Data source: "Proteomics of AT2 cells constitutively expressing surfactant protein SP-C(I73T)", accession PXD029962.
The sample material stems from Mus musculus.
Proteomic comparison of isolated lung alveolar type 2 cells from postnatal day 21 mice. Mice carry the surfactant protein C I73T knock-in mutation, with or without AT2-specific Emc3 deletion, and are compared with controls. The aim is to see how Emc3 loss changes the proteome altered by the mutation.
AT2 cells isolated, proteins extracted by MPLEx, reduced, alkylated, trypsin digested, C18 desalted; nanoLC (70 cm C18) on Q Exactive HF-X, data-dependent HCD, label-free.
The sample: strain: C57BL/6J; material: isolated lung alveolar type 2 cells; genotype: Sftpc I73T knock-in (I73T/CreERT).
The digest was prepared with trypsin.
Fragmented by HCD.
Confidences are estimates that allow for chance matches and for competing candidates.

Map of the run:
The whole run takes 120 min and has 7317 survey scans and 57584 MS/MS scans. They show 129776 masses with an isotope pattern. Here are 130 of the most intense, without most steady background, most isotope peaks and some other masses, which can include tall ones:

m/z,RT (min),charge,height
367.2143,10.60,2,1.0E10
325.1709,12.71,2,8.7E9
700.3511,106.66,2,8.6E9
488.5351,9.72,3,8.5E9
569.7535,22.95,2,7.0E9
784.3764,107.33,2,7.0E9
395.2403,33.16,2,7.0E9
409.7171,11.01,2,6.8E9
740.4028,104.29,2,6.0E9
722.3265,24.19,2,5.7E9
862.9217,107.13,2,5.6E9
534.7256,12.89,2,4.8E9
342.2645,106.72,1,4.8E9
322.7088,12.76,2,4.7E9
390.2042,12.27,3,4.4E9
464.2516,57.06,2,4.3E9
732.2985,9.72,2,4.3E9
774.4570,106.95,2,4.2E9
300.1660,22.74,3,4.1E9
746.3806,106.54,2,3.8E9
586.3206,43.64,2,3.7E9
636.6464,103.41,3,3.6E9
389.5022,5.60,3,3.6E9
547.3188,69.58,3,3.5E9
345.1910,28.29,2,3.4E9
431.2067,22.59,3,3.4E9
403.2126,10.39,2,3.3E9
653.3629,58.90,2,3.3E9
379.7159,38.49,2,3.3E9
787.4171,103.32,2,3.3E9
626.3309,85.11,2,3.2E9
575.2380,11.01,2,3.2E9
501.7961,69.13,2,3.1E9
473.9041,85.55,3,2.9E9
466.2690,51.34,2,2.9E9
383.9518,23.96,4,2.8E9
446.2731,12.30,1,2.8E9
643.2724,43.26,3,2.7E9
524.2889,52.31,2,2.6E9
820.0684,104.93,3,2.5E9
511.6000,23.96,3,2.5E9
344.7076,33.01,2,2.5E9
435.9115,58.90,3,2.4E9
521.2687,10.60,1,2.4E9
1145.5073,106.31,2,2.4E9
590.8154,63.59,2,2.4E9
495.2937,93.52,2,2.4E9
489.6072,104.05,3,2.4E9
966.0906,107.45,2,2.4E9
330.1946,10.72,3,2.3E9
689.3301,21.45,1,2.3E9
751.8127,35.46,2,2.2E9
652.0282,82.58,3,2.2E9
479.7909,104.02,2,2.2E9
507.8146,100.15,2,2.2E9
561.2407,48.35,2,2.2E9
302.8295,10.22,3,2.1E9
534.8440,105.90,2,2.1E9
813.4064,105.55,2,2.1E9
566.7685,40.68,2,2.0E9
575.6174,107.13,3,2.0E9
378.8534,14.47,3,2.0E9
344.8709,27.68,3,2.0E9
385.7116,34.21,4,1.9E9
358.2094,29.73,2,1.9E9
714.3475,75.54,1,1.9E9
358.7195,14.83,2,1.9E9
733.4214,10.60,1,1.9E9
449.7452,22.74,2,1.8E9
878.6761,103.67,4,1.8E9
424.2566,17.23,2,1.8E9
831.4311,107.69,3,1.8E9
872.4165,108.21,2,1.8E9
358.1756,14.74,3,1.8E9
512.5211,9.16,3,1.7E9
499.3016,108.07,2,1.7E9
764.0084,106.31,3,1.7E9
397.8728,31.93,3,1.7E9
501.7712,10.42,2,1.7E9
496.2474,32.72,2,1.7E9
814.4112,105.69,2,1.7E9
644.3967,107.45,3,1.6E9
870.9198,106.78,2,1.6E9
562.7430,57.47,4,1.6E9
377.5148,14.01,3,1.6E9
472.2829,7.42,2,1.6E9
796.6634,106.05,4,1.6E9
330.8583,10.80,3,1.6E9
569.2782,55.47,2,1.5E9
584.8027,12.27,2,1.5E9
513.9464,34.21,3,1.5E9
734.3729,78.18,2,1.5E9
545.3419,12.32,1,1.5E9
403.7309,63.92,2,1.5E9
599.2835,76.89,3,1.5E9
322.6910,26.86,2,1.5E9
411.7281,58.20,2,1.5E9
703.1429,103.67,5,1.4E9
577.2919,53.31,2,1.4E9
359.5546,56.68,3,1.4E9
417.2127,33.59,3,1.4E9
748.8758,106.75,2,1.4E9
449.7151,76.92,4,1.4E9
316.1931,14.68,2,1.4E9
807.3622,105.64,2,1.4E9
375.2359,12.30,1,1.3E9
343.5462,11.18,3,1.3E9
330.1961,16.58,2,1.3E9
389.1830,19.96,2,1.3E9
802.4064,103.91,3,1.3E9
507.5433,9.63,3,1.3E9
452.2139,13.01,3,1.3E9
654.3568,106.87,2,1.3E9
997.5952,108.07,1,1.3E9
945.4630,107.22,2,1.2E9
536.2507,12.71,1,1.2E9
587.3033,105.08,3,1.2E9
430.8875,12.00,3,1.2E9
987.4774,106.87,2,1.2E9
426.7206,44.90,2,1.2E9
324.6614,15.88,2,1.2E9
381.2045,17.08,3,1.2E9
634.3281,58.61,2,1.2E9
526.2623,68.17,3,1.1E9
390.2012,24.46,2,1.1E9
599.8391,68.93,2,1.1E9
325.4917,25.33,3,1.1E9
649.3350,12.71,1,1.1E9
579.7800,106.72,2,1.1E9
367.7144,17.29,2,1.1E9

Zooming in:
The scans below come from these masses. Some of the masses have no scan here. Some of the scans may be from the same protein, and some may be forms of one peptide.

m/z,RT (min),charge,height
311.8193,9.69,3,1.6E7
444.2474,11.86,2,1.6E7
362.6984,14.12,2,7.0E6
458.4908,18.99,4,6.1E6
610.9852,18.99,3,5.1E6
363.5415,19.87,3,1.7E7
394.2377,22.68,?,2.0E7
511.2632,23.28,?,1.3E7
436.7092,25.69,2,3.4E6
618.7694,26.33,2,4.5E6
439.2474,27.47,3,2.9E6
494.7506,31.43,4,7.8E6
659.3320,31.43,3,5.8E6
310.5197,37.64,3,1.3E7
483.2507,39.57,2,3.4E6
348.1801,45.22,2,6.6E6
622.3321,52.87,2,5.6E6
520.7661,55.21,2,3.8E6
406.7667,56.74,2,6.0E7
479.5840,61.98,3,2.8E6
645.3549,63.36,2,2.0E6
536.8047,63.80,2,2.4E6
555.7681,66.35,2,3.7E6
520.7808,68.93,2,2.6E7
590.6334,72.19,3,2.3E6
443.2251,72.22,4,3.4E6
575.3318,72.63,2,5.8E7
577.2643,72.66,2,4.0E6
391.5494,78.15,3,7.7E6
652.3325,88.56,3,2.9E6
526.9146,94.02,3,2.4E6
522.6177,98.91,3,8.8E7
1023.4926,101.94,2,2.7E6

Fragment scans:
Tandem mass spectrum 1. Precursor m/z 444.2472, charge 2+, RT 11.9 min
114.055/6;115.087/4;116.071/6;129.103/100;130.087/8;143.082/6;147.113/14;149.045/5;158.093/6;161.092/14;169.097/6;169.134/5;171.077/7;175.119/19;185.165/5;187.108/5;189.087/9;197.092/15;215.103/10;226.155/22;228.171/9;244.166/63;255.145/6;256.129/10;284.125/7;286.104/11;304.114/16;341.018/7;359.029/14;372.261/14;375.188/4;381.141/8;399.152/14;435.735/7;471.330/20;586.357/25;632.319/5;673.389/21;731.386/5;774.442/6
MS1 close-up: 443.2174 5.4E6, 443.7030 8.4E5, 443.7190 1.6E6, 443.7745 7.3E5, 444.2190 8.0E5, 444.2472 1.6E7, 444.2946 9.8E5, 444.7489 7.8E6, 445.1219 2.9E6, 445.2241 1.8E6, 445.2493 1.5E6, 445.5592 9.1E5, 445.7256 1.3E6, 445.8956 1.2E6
Annotated peaks: 147.113 y1 +K | 244.166 y2 +P | 372.261 y3 +K | 471.330 y4 +V | 586.357 y5 +D | 673.389 y6 +S | 774.442 y7 +T | 114.055 b1 +[+42.0106]-A | 215.103 b2 +T | 129.103 y1-H2O | 130.087 y1-NH3 | 226.155 y2-H2O | 197.092 b2-H2O | 284.125 b3-H2O | 399.152 b4-H2O | 187.108 a2 | 435.735 precursor-NH3(2+) | 161.092 internal TS-CO | 171.077 internal TS-H2O | 189.087 internal TS | 228.171 internal VK | 286.104 internal TSD-H2O | 304.114 internal TSD
Hits:
1. [+42.0106]-ATSDVKPK 99%
Protein: Meiosis-expressed gene 1 protein (Meig1, Q61845)

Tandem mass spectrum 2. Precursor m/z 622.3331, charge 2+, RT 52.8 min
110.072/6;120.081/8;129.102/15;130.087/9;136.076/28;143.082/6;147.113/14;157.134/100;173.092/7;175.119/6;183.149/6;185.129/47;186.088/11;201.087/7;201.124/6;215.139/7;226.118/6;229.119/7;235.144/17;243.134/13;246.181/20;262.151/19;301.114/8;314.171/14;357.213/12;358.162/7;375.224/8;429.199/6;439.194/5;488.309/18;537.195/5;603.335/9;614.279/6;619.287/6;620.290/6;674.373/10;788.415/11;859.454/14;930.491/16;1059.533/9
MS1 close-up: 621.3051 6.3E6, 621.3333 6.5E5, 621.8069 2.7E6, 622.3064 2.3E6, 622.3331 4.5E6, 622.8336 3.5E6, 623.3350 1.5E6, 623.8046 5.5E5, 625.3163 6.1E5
Annotated peaks: 147.113 y1 +K | 246.181 y2 +V | 375.224 y3 +E | 488.309 y4 +L | 603.335 y5 +D | 674.373 y6 +A | 788.415 y7 +N | 859.454 y8 +A | 930.491 y9 +A | 1059.533 y10 +E | 185.129 b2 +AL | 314.171 b3 +E | 129.102 y1-H2O | 130.087 y1-NH3 | 357.213 y3-H2O | 157.134 a2 | 143.082 internal AA | 173.092 internal EA-CO | 186.088 internal AN | 201.087 internal EA | 201.124 internal DL-CO | 215.139 internal LE-CO | 229.119 internal DL | 243.134 internal LE | 301.114 internal NAD | 358.162 internal DLE | 429.199 internal ADLE
Hits:
1. ALEAANADLEVK 90%
2. ALEAANGELEVK 5%
Another sequence also explains some of the peaks.
Protein: Keratin, type I cytoskeletal 13 (Krt13, P08730) (or a close relative), a common contaminant

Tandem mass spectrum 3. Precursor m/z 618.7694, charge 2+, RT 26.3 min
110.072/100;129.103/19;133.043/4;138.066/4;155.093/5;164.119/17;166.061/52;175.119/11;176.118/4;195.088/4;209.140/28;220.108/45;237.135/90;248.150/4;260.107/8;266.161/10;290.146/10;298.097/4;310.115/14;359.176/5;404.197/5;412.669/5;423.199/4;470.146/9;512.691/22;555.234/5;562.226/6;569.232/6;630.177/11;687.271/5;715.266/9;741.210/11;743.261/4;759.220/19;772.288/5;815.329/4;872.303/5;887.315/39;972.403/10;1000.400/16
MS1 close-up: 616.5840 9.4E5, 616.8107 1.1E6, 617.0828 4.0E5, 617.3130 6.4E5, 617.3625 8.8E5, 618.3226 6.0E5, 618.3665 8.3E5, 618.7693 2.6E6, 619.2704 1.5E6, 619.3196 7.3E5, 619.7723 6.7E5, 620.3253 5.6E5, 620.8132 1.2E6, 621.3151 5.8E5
Annotated peaks: nothing assigned
Hits: none found

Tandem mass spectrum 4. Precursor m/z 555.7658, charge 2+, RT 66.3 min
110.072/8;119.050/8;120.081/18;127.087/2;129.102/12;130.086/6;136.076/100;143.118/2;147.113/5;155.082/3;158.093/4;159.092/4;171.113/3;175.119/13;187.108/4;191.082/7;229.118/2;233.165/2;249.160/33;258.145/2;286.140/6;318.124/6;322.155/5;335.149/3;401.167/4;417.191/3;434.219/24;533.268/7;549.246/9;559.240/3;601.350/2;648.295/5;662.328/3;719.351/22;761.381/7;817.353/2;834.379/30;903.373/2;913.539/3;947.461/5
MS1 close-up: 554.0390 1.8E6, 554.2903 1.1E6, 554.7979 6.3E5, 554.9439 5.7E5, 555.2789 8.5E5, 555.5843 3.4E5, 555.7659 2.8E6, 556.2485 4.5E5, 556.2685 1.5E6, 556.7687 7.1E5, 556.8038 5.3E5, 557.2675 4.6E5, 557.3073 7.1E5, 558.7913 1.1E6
Annotated peaks: 175.119 y1 +R | 335.149 y2 +C[+57.0215] | 434.219 y3 +V | 549.246 y4 +D | 662.328 y5 +L | 719.351 y6 +G | 834.379 y7 +D | 947.461 y8 +L | 158.093 y1-NH3 | 318.124 y2-NH3 | 417.191 y3-NH3 | 817.353 y7-NH3 | 249.160 a2 | 143.118 internal GL-CO | 171.113 internal GL | 229.118 internal LD | 286.140 internal LDG | 401.167 internal DGLD | 136.076 imm(Y)
Hits:
1. YLDGLDVC[+57.0215]R 99%
Protein: Vitamin K-dependent gamma-carboxylase (Ggcx, Q9QYC7)

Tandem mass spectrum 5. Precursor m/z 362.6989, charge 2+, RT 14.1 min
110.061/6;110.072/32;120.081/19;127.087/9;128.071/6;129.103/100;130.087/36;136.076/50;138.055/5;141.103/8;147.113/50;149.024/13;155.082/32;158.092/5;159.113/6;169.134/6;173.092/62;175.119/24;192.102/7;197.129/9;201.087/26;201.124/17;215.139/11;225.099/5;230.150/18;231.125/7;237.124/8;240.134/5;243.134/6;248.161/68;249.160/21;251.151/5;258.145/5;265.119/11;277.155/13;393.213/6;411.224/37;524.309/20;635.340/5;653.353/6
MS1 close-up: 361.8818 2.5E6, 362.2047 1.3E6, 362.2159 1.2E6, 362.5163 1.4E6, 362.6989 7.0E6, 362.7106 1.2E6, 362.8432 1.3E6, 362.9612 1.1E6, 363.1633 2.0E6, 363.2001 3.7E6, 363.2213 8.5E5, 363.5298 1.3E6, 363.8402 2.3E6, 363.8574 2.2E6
Annotated peaks: nothing assigned
Hits: unidentified

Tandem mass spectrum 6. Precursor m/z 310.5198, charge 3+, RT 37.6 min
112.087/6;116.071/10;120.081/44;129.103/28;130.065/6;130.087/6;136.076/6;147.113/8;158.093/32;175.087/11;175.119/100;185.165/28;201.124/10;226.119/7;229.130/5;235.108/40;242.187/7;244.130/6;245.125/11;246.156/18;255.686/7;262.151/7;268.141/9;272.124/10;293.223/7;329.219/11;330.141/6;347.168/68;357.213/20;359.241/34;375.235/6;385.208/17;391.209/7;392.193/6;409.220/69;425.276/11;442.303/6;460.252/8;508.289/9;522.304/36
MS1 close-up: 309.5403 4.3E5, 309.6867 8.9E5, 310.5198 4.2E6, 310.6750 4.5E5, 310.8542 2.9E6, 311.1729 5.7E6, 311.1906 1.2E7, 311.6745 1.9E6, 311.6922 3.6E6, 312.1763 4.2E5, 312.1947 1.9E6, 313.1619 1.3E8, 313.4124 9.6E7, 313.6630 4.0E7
Annotated peaks: 175.119 y1 +R | 347.168 y3 +GD | 460.252 y4 +L | 242.187 b2 +IK | 357.213 b3 +D | 158.093 y1-NH3 | 330.141 y3-NH3 | 329.219 a3 | 112.087 imm(R-NH3)
Hits:
1. IKDILGDR 98%
Protein: Amine oxidase [flavin-containing] B (Maob, Q8BW75)

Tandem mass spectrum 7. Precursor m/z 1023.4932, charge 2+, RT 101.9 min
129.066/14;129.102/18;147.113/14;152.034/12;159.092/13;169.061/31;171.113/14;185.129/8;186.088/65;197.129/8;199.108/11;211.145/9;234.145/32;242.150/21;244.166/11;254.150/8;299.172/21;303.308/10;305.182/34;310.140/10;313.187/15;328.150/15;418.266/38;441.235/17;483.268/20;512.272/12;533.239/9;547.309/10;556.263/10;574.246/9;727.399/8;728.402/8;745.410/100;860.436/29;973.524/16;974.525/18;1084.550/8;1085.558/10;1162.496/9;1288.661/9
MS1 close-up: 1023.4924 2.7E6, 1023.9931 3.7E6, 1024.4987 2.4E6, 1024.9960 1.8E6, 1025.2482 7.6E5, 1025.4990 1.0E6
Annotated peaks: 147.113 y1 +K | 234.145 y2 +S | 305.182 y3 +A | 418.266 y4 +L | 547.309 y5 +E | 745.410 y7 +PT | 860.436 y8 +D | 973.524 y9 +L | 186.088 b2 +GQ | 299.172 b3 +L | 129.102 y1-H2O | 727.399 y7-H2O | 1084.550 y10-NH3 | 169.061 b2-NH3 | 171.113 internal LG | 185.129 internal LA | 199.108 internal PT | 242.150 internal QL | 310.140 internal PTE-H2O | 328.150 internal PTE | 441.235 internal PTEL | 512.272 internal PTELA | 159.092 imm(W) | 974.525 y9+i | 1085.558 y10-NH3+i
Hits:
1. GQLGSSNDWQLDPTELASK 99%
Protein: Kynurenine--oxoglutarate transaminase 1 (Kyat1, Q8BTY1)

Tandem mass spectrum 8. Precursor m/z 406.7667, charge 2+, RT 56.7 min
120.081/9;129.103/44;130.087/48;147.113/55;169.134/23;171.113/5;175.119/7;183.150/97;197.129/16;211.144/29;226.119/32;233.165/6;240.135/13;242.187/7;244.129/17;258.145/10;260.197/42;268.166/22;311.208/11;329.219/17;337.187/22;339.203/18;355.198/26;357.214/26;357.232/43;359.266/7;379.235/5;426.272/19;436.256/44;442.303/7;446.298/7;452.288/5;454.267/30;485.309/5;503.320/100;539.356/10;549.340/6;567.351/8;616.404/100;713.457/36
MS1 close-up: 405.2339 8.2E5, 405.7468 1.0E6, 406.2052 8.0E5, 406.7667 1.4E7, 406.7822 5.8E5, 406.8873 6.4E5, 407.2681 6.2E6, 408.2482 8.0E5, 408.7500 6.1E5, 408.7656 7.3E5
Annotated peaks: 147.113 y1 +K | 260.197 y2 +I | 359.266 y3 +V | 446.298 y4 +S | 503.320 y5 +G | 616.404 y6 +L | 713.457 y7 +P | 357.232 y7(2+) | 197.129 b2 +VP | 454.267 b5 +LGS | 129.103 y1-H2O | 130.087 y1-NH3 | 242.187 y2-H2O | 485.309 y5-H2O | 436.256 b5-H2O | 169.134 a2 | 426.272 a5 | 171.113 internal LG | 183.150 internal PL-CO | 211.144 internal PL | 226.119 internal GSV-H2O | 240.135 internal LGS-H2O | 244.129 internal GSV | 258.145 internal LGS | 268.166 internal PLG | 355.198 internal PLGS | 357.214 internal LGSV | 567.351 internal PLGSVI
Hits:
1. VPLGSVIK 99%
Protein: Amine oxidase [flavin-containing] B (Maob, Q8BW75)

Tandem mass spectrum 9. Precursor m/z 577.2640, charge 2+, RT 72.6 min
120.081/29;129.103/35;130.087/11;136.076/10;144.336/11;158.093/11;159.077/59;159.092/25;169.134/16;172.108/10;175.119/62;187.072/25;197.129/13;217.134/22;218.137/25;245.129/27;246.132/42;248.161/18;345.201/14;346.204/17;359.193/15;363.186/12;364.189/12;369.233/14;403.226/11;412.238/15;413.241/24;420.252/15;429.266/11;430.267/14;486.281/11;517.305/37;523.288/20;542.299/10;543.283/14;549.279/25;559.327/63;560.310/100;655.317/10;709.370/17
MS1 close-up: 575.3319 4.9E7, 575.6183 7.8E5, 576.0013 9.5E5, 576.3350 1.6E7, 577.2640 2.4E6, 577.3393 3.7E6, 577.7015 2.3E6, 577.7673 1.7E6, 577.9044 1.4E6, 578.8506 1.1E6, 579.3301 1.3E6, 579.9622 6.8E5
Annotated peaks: 248.161 y2 +TK | 523.288 y4 +FQ | 709.370 y5 +W | 187.072 b2 +DA | 129.103 y1-H2O | 130.087 y1-NH3 | 359.193 y3-NH3 | 159.077 a2 | 120.081 imm(F) | 159.092 imm(W)
Hits:
1. DAEEWFQTK 99%
Protein: Keratin, type I cytoskeletal 13 (Krt13, P08730) (or a close relative), a common contaminant

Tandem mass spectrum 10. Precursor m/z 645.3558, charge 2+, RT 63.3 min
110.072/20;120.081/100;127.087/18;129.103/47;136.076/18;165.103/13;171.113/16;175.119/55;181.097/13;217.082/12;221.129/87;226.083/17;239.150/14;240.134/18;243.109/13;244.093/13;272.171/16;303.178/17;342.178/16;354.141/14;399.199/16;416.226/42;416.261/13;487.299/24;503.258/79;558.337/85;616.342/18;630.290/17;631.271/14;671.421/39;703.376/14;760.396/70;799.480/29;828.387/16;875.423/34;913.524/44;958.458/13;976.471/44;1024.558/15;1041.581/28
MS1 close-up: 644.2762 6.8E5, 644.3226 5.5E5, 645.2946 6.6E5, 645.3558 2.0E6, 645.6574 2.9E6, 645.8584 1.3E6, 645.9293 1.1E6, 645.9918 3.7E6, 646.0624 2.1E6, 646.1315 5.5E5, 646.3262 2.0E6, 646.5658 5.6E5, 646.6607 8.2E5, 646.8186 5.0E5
Annotated peaks: 175.119 y1 +R | 303.178 y2 +Q | 416.261 y3 +I | 487.299 y4 +A | 558.337 y5 +A | 671.421 y6 +I | 799.480 y7 +Q | 913.524 y8 +N | 1041.581 y9 +Q | 1024.558 y9-NH3 | 221.129 a2 | 243.109 internal QN | 120.081 imm(F)
Hits:
1. TFQNQIAAIQR 99%
Protein: Integrator complex subunit 1 (Ints1, Q6P4S8)
Probably co-isolated: QKEFDPTITDGSLSGPSR [z=3] - 416.226 y4 | 503.258 y5 | 616.342 y6 | 703.376 y7 | 760.396 y8 | 875.423 y9 | 976.471 y10

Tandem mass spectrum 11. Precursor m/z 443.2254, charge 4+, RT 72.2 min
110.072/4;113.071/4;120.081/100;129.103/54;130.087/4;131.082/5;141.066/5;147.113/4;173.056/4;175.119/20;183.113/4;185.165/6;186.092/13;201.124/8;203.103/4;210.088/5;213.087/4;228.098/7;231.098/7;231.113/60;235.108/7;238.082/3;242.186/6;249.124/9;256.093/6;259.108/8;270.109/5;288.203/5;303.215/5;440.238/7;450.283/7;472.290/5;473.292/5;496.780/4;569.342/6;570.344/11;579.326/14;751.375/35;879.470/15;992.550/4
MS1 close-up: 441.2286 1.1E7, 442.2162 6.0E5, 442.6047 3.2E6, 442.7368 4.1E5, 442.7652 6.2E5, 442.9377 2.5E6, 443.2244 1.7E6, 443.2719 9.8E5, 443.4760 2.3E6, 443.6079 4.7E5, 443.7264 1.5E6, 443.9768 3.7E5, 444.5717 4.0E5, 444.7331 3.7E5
Annotated peaks: 175.119 y1 +R | 303.215 y2 +K | 450.283 y3 +F | 579.326 y4 +E | 751.375 y6 +GD | 879.470 y7 +K | 440.238 y7(2+) | 992.550 y8 +L | 496.780 y8(2+) | 259.108 b2-H2O | 249.124 a2 | 173.056 internal DG | 203.103 internal TE-CO | 213.087 internal TE-H2O | 231.098 internal TE | 242.186 internal LK | 120.081 imm(F)
Hits:
1. EFDGTEVLKGDEFKR 99%
Protein: Intraflagellar transport protein 81 homolog (Ift81, O35594)

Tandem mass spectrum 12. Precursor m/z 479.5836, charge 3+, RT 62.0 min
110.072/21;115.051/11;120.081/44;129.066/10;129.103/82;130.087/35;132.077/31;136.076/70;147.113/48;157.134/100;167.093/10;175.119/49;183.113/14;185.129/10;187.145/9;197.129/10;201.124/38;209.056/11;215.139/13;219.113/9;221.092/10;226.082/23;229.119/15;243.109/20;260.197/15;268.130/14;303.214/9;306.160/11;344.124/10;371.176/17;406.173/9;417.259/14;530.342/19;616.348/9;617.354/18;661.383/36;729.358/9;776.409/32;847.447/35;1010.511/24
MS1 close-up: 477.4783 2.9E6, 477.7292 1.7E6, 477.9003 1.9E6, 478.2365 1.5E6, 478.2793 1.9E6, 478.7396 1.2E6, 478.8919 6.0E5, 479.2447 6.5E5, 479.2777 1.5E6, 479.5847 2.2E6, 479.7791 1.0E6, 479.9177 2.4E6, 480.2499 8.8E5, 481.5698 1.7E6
Annotated peaks: 175.119 y1 +R | 303.214 y2 +K | 417.259 y3 +N | 530.342 y4 +L | 661.383 y5 +M | 776.409 y6 +D | 847.447 y7 +A | 1010.511 y8 +Y | 185.129 b2 +AI | 157.134 a2 | 243.109 internal NQ | 406.173 internal NQY | 136.076 imm(Y)
Hits:
1. AINQYADMLNKR 99%
Protein: Dedicator of cytokinesis protein 1 (Dock1, Q8BUR4)

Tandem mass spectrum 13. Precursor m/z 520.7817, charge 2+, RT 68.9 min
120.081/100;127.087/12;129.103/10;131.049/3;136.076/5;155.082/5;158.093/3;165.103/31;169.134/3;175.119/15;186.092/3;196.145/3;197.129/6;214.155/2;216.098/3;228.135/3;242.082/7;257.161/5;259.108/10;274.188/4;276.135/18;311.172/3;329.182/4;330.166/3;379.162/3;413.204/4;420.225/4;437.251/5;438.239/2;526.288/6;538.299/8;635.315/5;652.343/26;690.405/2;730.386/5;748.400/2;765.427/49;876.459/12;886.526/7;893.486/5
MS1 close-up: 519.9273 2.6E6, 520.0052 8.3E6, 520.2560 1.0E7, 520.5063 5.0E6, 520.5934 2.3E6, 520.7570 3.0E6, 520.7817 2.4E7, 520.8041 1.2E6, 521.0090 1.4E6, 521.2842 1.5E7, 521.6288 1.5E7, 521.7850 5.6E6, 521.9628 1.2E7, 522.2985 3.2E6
Annotated peaks: 175.119 y1 +R | 274.188 y2 +V | 437.251 y3 +Y | 538.299 y4 +T | 652.343 y5 +N | 765.427 y6 +I | 893.486 y7 +Q | 276.135 b2 +FQ | 158.093 y1-NH3 | 257.161 y2-NH3 | 420.225 y3-NH3 | 635.315 y5-NH3 | 748.400 y6-NH3 | 876.459 y7-NH3 | 438.239 y7-H2O(2+) | 259.108 b2-NH3 | 216.098 internal NT | 228.135 internal IN | 311.172 internal INT-H2O | 329.182 internal INT | 379.162 internal NTY | 120.081 imm(F) | 136.076 imm(Y)
Hits:
1. FQINTYVR 99%
Protein: Lysosome membrane protein 2 (Scarb2, O35114)

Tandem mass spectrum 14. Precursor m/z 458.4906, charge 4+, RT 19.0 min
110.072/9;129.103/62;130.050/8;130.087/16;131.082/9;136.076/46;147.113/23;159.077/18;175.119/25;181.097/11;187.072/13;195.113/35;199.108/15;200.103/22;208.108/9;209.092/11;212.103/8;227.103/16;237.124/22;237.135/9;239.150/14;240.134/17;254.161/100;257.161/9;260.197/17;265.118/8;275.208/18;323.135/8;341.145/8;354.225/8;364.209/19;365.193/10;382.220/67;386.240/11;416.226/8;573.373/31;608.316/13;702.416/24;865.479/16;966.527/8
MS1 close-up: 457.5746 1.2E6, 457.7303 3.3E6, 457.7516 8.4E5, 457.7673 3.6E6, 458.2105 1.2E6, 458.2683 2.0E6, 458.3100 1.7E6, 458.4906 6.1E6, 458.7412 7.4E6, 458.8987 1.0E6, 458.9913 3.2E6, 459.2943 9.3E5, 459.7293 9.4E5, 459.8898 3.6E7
Annotated peaks: 147.113 y1 +K | 275.208 y2 +K | 573.373 y5 +GIQ | 702.416 y6 +E | 865.479 y7 +Y | 966.527 y8 +T | 254.161 b2 +RP | 382.220 b3 +Q | 608.316 b5 +PE | 129.103 y1-H2O | 130.087 y1-NH3 | 386.240 y3-NH3 | 237.135 b2-NH3 | 364.209 b3-H2O | 365.193 b3-NH3 | 354.225 a3 | 159.077 internal EG-CO | 187.072 internal EG | 199.108 internal PE-CO | 209.092 internal PE-H2O | 227.103 internal PE | 237.124 internal TY-CO | 257.161 internal QK | 265.118 internal TY | 136.076 imm(Y)
Hits:
1. RPQPEEGATYEGIQKK 99%
Protein: Cytosolic 10-formyltetrahydrofolate dehydrogenase (Aldh1l1, Q8R0Y6)

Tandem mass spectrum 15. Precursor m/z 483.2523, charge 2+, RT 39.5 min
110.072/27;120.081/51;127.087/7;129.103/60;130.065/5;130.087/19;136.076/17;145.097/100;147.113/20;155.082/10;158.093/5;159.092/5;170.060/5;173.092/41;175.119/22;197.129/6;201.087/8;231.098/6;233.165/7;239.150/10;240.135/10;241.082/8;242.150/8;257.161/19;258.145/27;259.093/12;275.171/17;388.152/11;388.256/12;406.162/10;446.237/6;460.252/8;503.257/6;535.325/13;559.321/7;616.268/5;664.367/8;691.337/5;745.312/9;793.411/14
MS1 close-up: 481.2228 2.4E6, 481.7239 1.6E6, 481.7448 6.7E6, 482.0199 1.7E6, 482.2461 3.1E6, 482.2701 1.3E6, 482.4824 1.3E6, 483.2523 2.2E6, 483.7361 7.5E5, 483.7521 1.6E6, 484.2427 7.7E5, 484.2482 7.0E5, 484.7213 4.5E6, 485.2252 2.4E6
Annotated peaks: 147.113 y1 +K | 275.171 y2 +Q | 388.256 y3 +L | 535.325 y4 +F | 664.367 y5 +E | 793.411 y6 +E | 173.092 b2 +TA | 691.337 b6 | 129.103 y1-H2O | 130.087 y1-NH3 | 257.161 y2-H2O | 258.145 y2-NH3 | 155.082 b2-H2O | 145.097 a2 | 201.087 internal AE | 231.098 internal EE-CO | 241.082 internal EE-H2O | 242.150 internal LQ | 259.093 internal EE | 388.152 internal EEF-H2O | 406.162 internal EEF | 120.081 imm(F)
Hits:
1. TAEEFLQK 99%
Protein: Scinderin (Scin, Q60604)
Probably co-isolated: RSENEEFVEVGR [z=3] - 175.119 y1 | 460.252 y4 | 559.321 y5 | 616.268 b5 | 745.312 b6

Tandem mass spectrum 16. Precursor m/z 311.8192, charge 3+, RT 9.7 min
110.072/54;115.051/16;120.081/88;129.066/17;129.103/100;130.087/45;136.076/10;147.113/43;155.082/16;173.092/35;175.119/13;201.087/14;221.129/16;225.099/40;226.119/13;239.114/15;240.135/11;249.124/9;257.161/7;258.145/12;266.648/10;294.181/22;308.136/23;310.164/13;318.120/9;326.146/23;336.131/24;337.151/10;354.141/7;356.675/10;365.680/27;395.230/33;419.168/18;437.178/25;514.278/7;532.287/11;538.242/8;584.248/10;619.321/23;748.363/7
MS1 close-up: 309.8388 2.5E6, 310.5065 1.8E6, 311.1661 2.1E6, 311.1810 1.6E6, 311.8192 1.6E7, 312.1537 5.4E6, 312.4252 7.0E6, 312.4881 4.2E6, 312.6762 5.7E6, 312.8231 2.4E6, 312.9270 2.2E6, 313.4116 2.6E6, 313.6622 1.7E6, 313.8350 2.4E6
Annotated peaks: 147.113 y1 +K | 294.181 y2 +F | 395.230 y3 +T | 532.287 y4 +H | 266.648 y4(2+) | 619.321 y5 +S | 310.164 y5(2+) | 748.363 y6 +E | 115.051 b2 +GG | 129.103 y1-H2O | 130.087 y1-NH3 | 514.278 y4-H2O | 365.680 y6-H2O(2+) | 129.066 internal GA | 173.092 internal AE-CO | 201.087 internal AE | 221.129 internal TF-CO | 225.099 internal SH | 239.114 internal HT | 249.124 internal TF | 308.136 internal SHT-H2O | 326.146 internal SHT | 336.131 internal ESH-H2O | 354.141 internal ESH | 110.072 imm(H) | 120.081 imm(F)
Hits:
1. GGAESHTFK 99%
Protein: Cysteine-rich protein 1 (Crip1, P63254)

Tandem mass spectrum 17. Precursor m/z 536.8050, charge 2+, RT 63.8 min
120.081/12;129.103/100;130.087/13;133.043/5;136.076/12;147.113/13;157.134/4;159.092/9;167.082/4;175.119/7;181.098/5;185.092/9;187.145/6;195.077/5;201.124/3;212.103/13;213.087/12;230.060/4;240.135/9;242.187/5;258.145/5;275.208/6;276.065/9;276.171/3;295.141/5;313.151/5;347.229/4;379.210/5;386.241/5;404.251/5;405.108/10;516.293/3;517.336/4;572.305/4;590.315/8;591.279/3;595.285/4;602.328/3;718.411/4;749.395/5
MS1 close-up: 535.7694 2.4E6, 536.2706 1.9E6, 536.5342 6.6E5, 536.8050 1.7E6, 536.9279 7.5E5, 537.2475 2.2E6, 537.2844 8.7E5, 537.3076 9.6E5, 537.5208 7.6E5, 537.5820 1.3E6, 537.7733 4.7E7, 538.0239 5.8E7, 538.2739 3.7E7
Annotated peaks: 147.113 y1 +K | 347.229 y3 +SI | 517.336 y5 +GI | 129.103 y1-H2O | 130.087 y1-NH3 | 242.187 y2-H2O | 595.285 b7-H2O
Hits:
1. QEAGGLGISIK 90%
Protein: Beta-2-syntrophin (Sntb2, Q61235)

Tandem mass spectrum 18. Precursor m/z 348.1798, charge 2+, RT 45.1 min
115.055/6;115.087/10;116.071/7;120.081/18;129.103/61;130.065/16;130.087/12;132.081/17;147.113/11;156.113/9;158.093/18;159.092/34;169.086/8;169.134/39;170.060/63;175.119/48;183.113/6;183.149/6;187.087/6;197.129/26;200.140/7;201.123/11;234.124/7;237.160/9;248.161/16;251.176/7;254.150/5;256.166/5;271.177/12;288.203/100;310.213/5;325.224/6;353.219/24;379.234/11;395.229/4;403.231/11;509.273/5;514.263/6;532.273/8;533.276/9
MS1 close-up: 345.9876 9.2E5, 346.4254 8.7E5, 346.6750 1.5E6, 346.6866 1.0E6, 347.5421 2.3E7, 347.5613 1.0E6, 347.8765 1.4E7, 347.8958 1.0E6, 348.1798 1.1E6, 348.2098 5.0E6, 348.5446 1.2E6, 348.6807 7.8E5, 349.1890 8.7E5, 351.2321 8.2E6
Annotated peaks: nothing assigned
Hits: no peptide assigned

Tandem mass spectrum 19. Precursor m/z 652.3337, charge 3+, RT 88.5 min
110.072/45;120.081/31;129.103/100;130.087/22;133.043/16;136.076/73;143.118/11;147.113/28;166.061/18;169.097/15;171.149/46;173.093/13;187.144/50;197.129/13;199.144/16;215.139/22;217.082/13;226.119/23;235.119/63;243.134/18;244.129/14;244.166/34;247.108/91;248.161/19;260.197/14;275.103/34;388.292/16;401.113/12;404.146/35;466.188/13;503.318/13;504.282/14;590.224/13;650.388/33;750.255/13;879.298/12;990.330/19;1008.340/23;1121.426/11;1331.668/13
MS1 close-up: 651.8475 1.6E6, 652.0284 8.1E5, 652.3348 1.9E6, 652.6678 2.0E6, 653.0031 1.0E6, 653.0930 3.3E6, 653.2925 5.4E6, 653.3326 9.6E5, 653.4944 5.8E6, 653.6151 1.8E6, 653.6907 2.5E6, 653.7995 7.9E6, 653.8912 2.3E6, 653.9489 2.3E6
Annotated peaks: 147.113 y1 +K | 248.161 y2 +T | 199.144 b2 +VV | 129.103 y1-H2O | 130.087 y1-NH3 | 171.149 a2 | 110.072 imm(H)
Hits:
1. VVSEPAMGHSDLLELETK 60%
2. other 40%
Protein: Intraflagellar transport protein 81 homolog (Ift81, O35594), if the peptide is right

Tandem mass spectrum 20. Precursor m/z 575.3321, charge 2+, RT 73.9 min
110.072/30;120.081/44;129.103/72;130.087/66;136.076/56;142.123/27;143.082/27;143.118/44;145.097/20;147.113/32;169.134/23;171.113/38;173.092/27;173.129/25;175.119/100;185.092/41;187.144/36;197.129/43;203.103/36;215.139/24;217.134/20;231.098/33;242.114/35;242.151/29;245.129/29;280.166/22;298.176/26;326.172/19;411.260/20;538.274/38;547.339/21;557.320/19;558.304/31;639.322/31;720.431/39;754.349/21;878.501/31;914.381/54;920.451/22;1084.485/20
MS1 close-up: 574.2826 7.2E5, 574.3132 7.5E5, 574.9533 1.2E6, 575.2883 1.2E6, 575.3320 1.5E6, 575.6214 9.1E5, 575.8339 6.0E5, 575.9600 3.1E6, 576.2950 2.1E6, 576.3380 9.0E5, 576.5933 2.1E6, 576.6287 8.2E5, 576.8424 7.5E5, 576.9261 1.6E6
Annotated peaks: 147.113 y1 +K | 720.431 y6 | 878.501 y8 +SA | 173.092 b2 +AT | 129.103 y1-H2O | 130.087 y1-NH3 | 145.097 a2 | 136.076 imm(Y)
Hits:
1. ATVSAPSLLYK 90%
Protein: Activating signal cointegrator 1 complex subunit 1 (Ascc1, Q9D8Z1)

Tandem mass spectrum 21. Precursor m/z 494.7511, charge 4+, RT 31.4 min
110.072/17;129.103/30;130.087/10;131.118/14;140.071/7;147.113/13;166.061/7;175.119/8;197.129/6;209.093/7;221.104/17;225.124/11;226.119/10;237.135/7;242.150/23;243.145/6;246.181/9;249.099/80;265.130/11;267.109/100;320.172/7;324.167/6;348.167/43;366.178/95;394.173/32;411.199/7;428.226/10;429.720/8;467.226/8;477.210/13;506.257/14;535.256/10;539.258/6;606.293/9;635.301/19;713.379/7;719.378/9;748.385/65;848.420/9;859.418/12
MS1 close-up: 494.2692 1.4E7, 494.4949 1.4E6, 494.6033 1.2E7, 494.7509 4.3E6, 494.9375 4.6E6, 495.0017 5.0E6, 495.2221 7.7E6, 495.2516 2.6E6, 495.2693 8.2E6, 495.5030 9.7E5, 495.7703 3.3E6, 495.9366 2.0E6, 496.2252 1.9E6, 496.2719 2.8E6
Annotated peaks: 147.113 y1 +K | 246.181 y2 +V | 535.256 y4 +C[+57.0215]E | 606.293 y5 +A | 719.378 y6 +L | 848.420 y7 +E | 243.145 b2 +NK | 428.226 b4 +QG | 129.103 y1-H2O | 130.087 y1-NH3 | 226.119 b2-NH3 | 411.199 b4-NH3
Hits:
1. NKQGLETDNKELAC[+57.0215]EVK 90%
Protein: Myosin-10 (Myh10, Q61879)

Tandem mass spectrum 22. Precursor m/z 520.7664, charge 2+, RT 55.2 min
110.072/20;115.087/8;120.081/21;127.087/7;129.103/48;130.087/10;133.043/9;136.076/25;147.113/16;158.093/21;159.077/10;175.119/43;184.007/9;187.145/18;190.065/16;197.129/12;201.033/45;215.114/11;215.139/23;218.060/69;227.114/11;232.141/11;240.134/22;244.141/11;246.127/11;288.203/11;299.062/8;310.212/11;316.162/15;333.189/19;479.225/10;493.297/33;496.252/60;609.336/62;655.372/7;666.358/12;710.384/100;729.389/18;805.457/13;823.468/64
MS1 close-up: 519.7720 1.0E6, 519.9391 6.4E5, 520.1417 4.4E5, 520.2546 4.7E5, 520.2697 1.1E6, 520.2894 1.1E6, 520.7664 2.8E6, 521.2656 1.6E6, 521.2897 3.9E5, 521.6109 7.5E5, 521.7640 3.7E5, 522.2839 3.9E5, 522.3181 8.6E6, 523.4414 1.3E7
Annotated peaks: 175.119 y1 +R | 232.141 y2 +G | 333.189 y3 +T | 496.252 y4 +Y | 609.336 y5 +L | 710.384 y6 +T | 823.468 y7 +L | 218.060 b2 +GC[+57.0215] | 158.093 y1-NH3 | 215.114 y2-NH3 | 316.162 y3-NH3 | 479.225 y4-NH3 | 805.457 y7-H2O | 190.065 a2 | 159.077 internal TG | 187.145 internal LT-CO | 197.129 internal LT-H2O | 215.139 internal LT | 133.043 imm(C(cam)) | 136.076 imm(Y)
Hits:
1. GC[+57.0215]LTLYTGR 99%
Protein: SOSS complex subunit B1 (Nabp2, Q8R2Y9) (or a close relative)

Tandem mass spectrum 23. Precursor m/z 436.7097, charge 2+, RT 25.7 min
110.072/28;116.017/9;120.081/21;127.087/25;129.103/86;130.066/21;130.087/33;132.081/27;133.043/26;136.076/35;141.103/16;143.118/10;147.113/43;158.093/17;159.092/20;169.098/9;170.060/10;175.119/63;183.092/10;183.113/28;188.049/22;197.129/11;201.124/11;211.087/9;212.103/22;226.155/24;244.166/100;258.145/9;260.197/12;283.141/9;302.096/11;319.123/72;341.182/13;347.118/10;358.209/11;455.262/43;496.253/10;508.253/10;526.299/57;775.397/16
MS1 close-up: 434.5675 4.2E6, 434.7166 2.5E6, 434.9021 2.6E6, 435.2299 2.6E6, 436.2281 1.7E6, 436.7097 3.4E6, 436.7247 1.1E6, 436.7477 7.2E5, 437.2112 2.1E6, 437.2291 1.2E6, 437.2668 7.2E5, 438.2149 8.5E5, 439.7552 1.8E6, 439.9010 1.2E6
Annotated peaks: 147.113 y1 +K | 244.166 y2 +P | 358.209 y3 +N | 455.262 y4 +P | 526.299 y5 +A | 347.118 b2 +C[+57.0215]W | 129.103 y1-H2O | 130.087 y1-NH3 | 226.155 y2-H2O | 341.182 y3-NH3 | 133.043 a1 | 319.123 a2 | 141.103 internal AP-CO | 169.098 internal AP | 212.103 internal PN | 283.141 internal APN | 159.092 imm(W)
Hits:
1. C[+57.0215]WAPNPK 99%
Protein: Inactive tyrosine-protein kinase 7 (Ptk7, Q8BKG3)

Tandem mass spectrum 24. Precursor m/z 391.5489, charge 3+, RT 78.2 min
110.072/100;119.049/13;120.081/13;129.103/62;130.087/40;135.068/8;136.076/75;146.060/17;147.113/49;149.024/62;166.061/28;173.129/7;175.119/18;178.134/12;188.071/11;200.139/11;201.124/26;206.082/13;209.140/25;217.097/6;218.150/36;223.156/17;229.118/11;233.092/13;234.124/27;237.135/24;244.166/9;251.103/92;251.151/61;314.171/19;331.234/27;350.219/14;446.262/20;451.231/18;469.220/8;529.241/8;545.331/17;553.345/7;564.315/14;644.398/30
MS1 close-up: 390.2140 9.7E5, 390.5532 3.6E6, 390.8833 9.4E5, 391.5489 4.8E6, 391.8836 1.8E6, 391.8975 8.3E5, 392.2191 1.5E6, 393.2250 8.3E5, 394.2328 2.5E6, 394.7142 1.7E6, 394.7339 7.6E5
Annotated peaks: 147.113 y1 +K | 218.150 y2 +A | 331.234 y3 +L | 446.262 y4 +D | 545.331 y5 +V | 644.398 y6 +V | 529.241 b4 | 129.103 y1-H2O | 130.087 y1-NH3 | 200.139 y2-H2O | 201.124 y2-NH3 | 251.103 a2 | 209.140 internal HV-CO | 223.156 internal IH-CO | 229.118 internal DL | 237.135 internal HV | 251.151 internal IH | 314.171 internal VVD | 350.219 internal IHV | 451.231 internal HVVD | 110.072 imm(H) | 136.076 imm(Y)
Hits:
1. DYIHVVDLAK 99%
Protein: UDP-glucose 4-epimerase (Gale, Q8R059)

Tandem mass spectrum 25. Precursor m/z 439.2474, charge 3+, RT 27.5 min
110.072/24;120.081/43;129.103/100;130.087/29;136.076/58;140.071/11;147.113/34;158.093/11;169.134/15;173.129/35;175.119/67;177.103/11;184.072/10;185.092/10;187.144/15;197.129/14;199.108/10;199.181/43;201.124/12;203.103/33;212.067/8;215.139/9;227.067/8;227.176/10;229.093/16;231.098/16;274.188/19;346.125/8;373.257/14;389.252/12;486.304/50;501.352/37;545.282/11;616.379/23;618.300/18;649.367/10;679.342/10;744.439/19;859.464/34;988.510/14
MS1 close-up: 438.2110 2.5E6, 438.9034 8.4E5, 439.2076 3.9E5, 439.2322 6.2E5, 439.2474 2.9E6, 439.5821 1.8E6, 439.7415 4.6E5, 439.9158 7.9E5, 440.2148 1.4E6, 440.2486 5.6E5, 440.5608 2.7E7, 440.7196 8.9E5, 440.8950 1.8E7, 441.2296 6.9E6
Annotated peaks: 175.119 y1 +R | 274.188 y2 +V | 373.257 y3 +V | 501.352 y4 +K | 616.379 y5 +D | 744.439 y6 +Q | 859.464 y7 +D | 988.510 y8 +E | 545.282 y9(2+) +T | 227.176 b2 +IL | 158.093 y1-NH3 | 199.181 a2 | 346.125 internal TED
Hits:
1. ILTEDQDKVVR 99%
Protein: Mitogen-activated protein kinase kinase kinase 5 (Map3k5, O35099)

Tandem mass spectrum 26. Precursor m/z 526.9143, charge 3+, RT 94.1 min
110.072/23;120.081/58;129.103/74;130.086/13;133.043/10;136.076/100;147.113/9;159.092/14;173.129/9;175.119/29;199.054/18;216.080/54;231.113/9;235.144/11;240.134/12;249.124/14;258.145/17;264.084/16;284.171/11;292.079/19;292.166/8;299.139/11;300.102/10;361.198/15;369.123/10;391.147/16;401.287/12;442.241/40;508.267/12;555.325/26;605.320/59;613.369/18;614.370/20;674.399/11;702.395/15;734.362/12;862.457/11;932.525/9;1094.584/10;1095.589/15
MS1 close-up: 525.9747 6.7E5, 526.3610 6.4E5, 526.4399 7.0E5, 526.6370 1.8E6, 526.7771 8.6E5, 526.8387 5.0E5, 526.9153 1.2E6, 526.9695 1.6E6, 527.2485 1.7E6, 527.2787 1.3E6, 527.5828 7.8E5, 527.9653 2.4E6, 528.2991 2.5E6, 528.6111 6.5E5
Annotated peaks: 175.119 y1 +R | 361.198 y2 +W | 508.267 y3 +F | 605.320 y4 +P | 734.362 y5 +E | 862.457 y6 +K | 292.079 b2 +C[+57.0215]M | 391.147 b3 +V | 133.043 a1 | 264.084 a2 | 240.134 internal KE-H2O | 258.145 internal KE | 292.166 internal YK | 120.081 imm(F) | 136.076 imm(Y) | 159.092 imm(W)
Hits:
1. C[+57.0215]MVYYKEPFWR 99%
Protein: Amine oxidase [flavin-containing] B (Maob, Q8BW75)

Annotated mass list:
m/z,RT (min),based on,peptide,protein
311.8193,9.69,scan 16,GGAESHTFK,Crip1
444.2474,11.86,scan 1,[+42.0106]-ATSDVKPK,Meig1
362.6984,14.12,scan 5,unknown,-
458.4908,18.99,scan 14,RPQPEEGATYEGIQKK,Aldh1l1
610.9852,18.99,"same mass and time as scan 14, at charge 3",RPQPEEGATYEGIQKK,Aldh1l1
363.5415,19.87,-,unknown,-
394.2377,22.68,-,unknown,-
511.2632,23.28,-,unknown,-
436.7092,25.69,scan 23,C[+57.0215]WAPNPK,Ptk7
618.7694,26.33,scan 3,unknown,-
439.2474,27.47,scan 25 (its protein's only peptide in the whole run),ILTEDQDKVVR,Map3k5 (rests on one peptide)
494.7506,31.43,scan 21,NKQGLETDNKELAC[+57.0215]EVK,Myh10
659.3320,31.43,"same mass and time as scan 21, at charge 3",NKQGLETDNKELAC[+57.0215]EVK,Myh10
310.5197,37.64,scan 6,IKDILGDR,Maob
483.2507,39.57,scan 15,TAEEFLQK,Scin
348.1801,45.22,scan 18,unknown,-
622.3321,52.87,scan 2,ALEAANADLEVK,"Krt13 (or a close relative), a contaminant"
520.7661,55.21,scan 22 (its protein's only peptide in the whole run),GC[+57.0215]LTLYTGR,Nabp2 (or a close relative) (rests on one peptide)
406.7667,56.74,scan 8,VPLGSVIK,Maob
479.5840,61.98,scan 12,AINQYADMLNKR,Dock1
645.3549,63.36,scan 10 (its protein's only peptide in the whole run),TFQNQIAAIQR,Ints1 (rests on one peptide)
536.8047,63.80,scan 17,QEAGGLGISIK,Sntb2
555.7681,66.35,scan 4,YLDGLDVC[+57.0215]R,Ggcx
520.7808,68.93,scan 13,FQINTYVR,Scarb2
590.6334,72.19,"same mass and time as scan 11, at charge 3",EFDGTEVLKGDEFKR,Ift81
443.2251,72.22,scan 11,EFDGTEVLKGDEFKR,Ift81
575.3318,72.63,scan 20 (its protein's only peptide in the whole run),ATVSAPSLLYK,Ascc1 (rests on one peptide)
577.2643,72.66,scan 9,DAEEWFQTK,"Krt13 (or a close relative), a contaminant"
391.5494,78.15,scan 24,DYIHVVDLAK,Gale
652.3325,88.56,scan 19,VVSEPAMGHSDLLELETK (uncertain),"Ift81, if the peptide is right"
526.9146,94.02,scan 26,C[+57.0215]MVYYKEPFWR,Maob
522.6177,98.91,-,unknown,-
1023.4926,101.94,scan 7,GQLGSSNDWQLDPTELASK,Kyat1

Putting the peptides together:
- Scans 2 and 9: 2 peptides of Keratin, type I cytoskeletal 13 (Krt13, P08730), a common contaminant. These scans cover residues 116-127 and 283-291 of its 437 residues.
- Scans 6, 8 and 26: 3 peptides of Amine oxidase [flavin-containing] B (Maob, Q8BW75). These scans cover residues 221-228 and 289-307 of its 520 residues.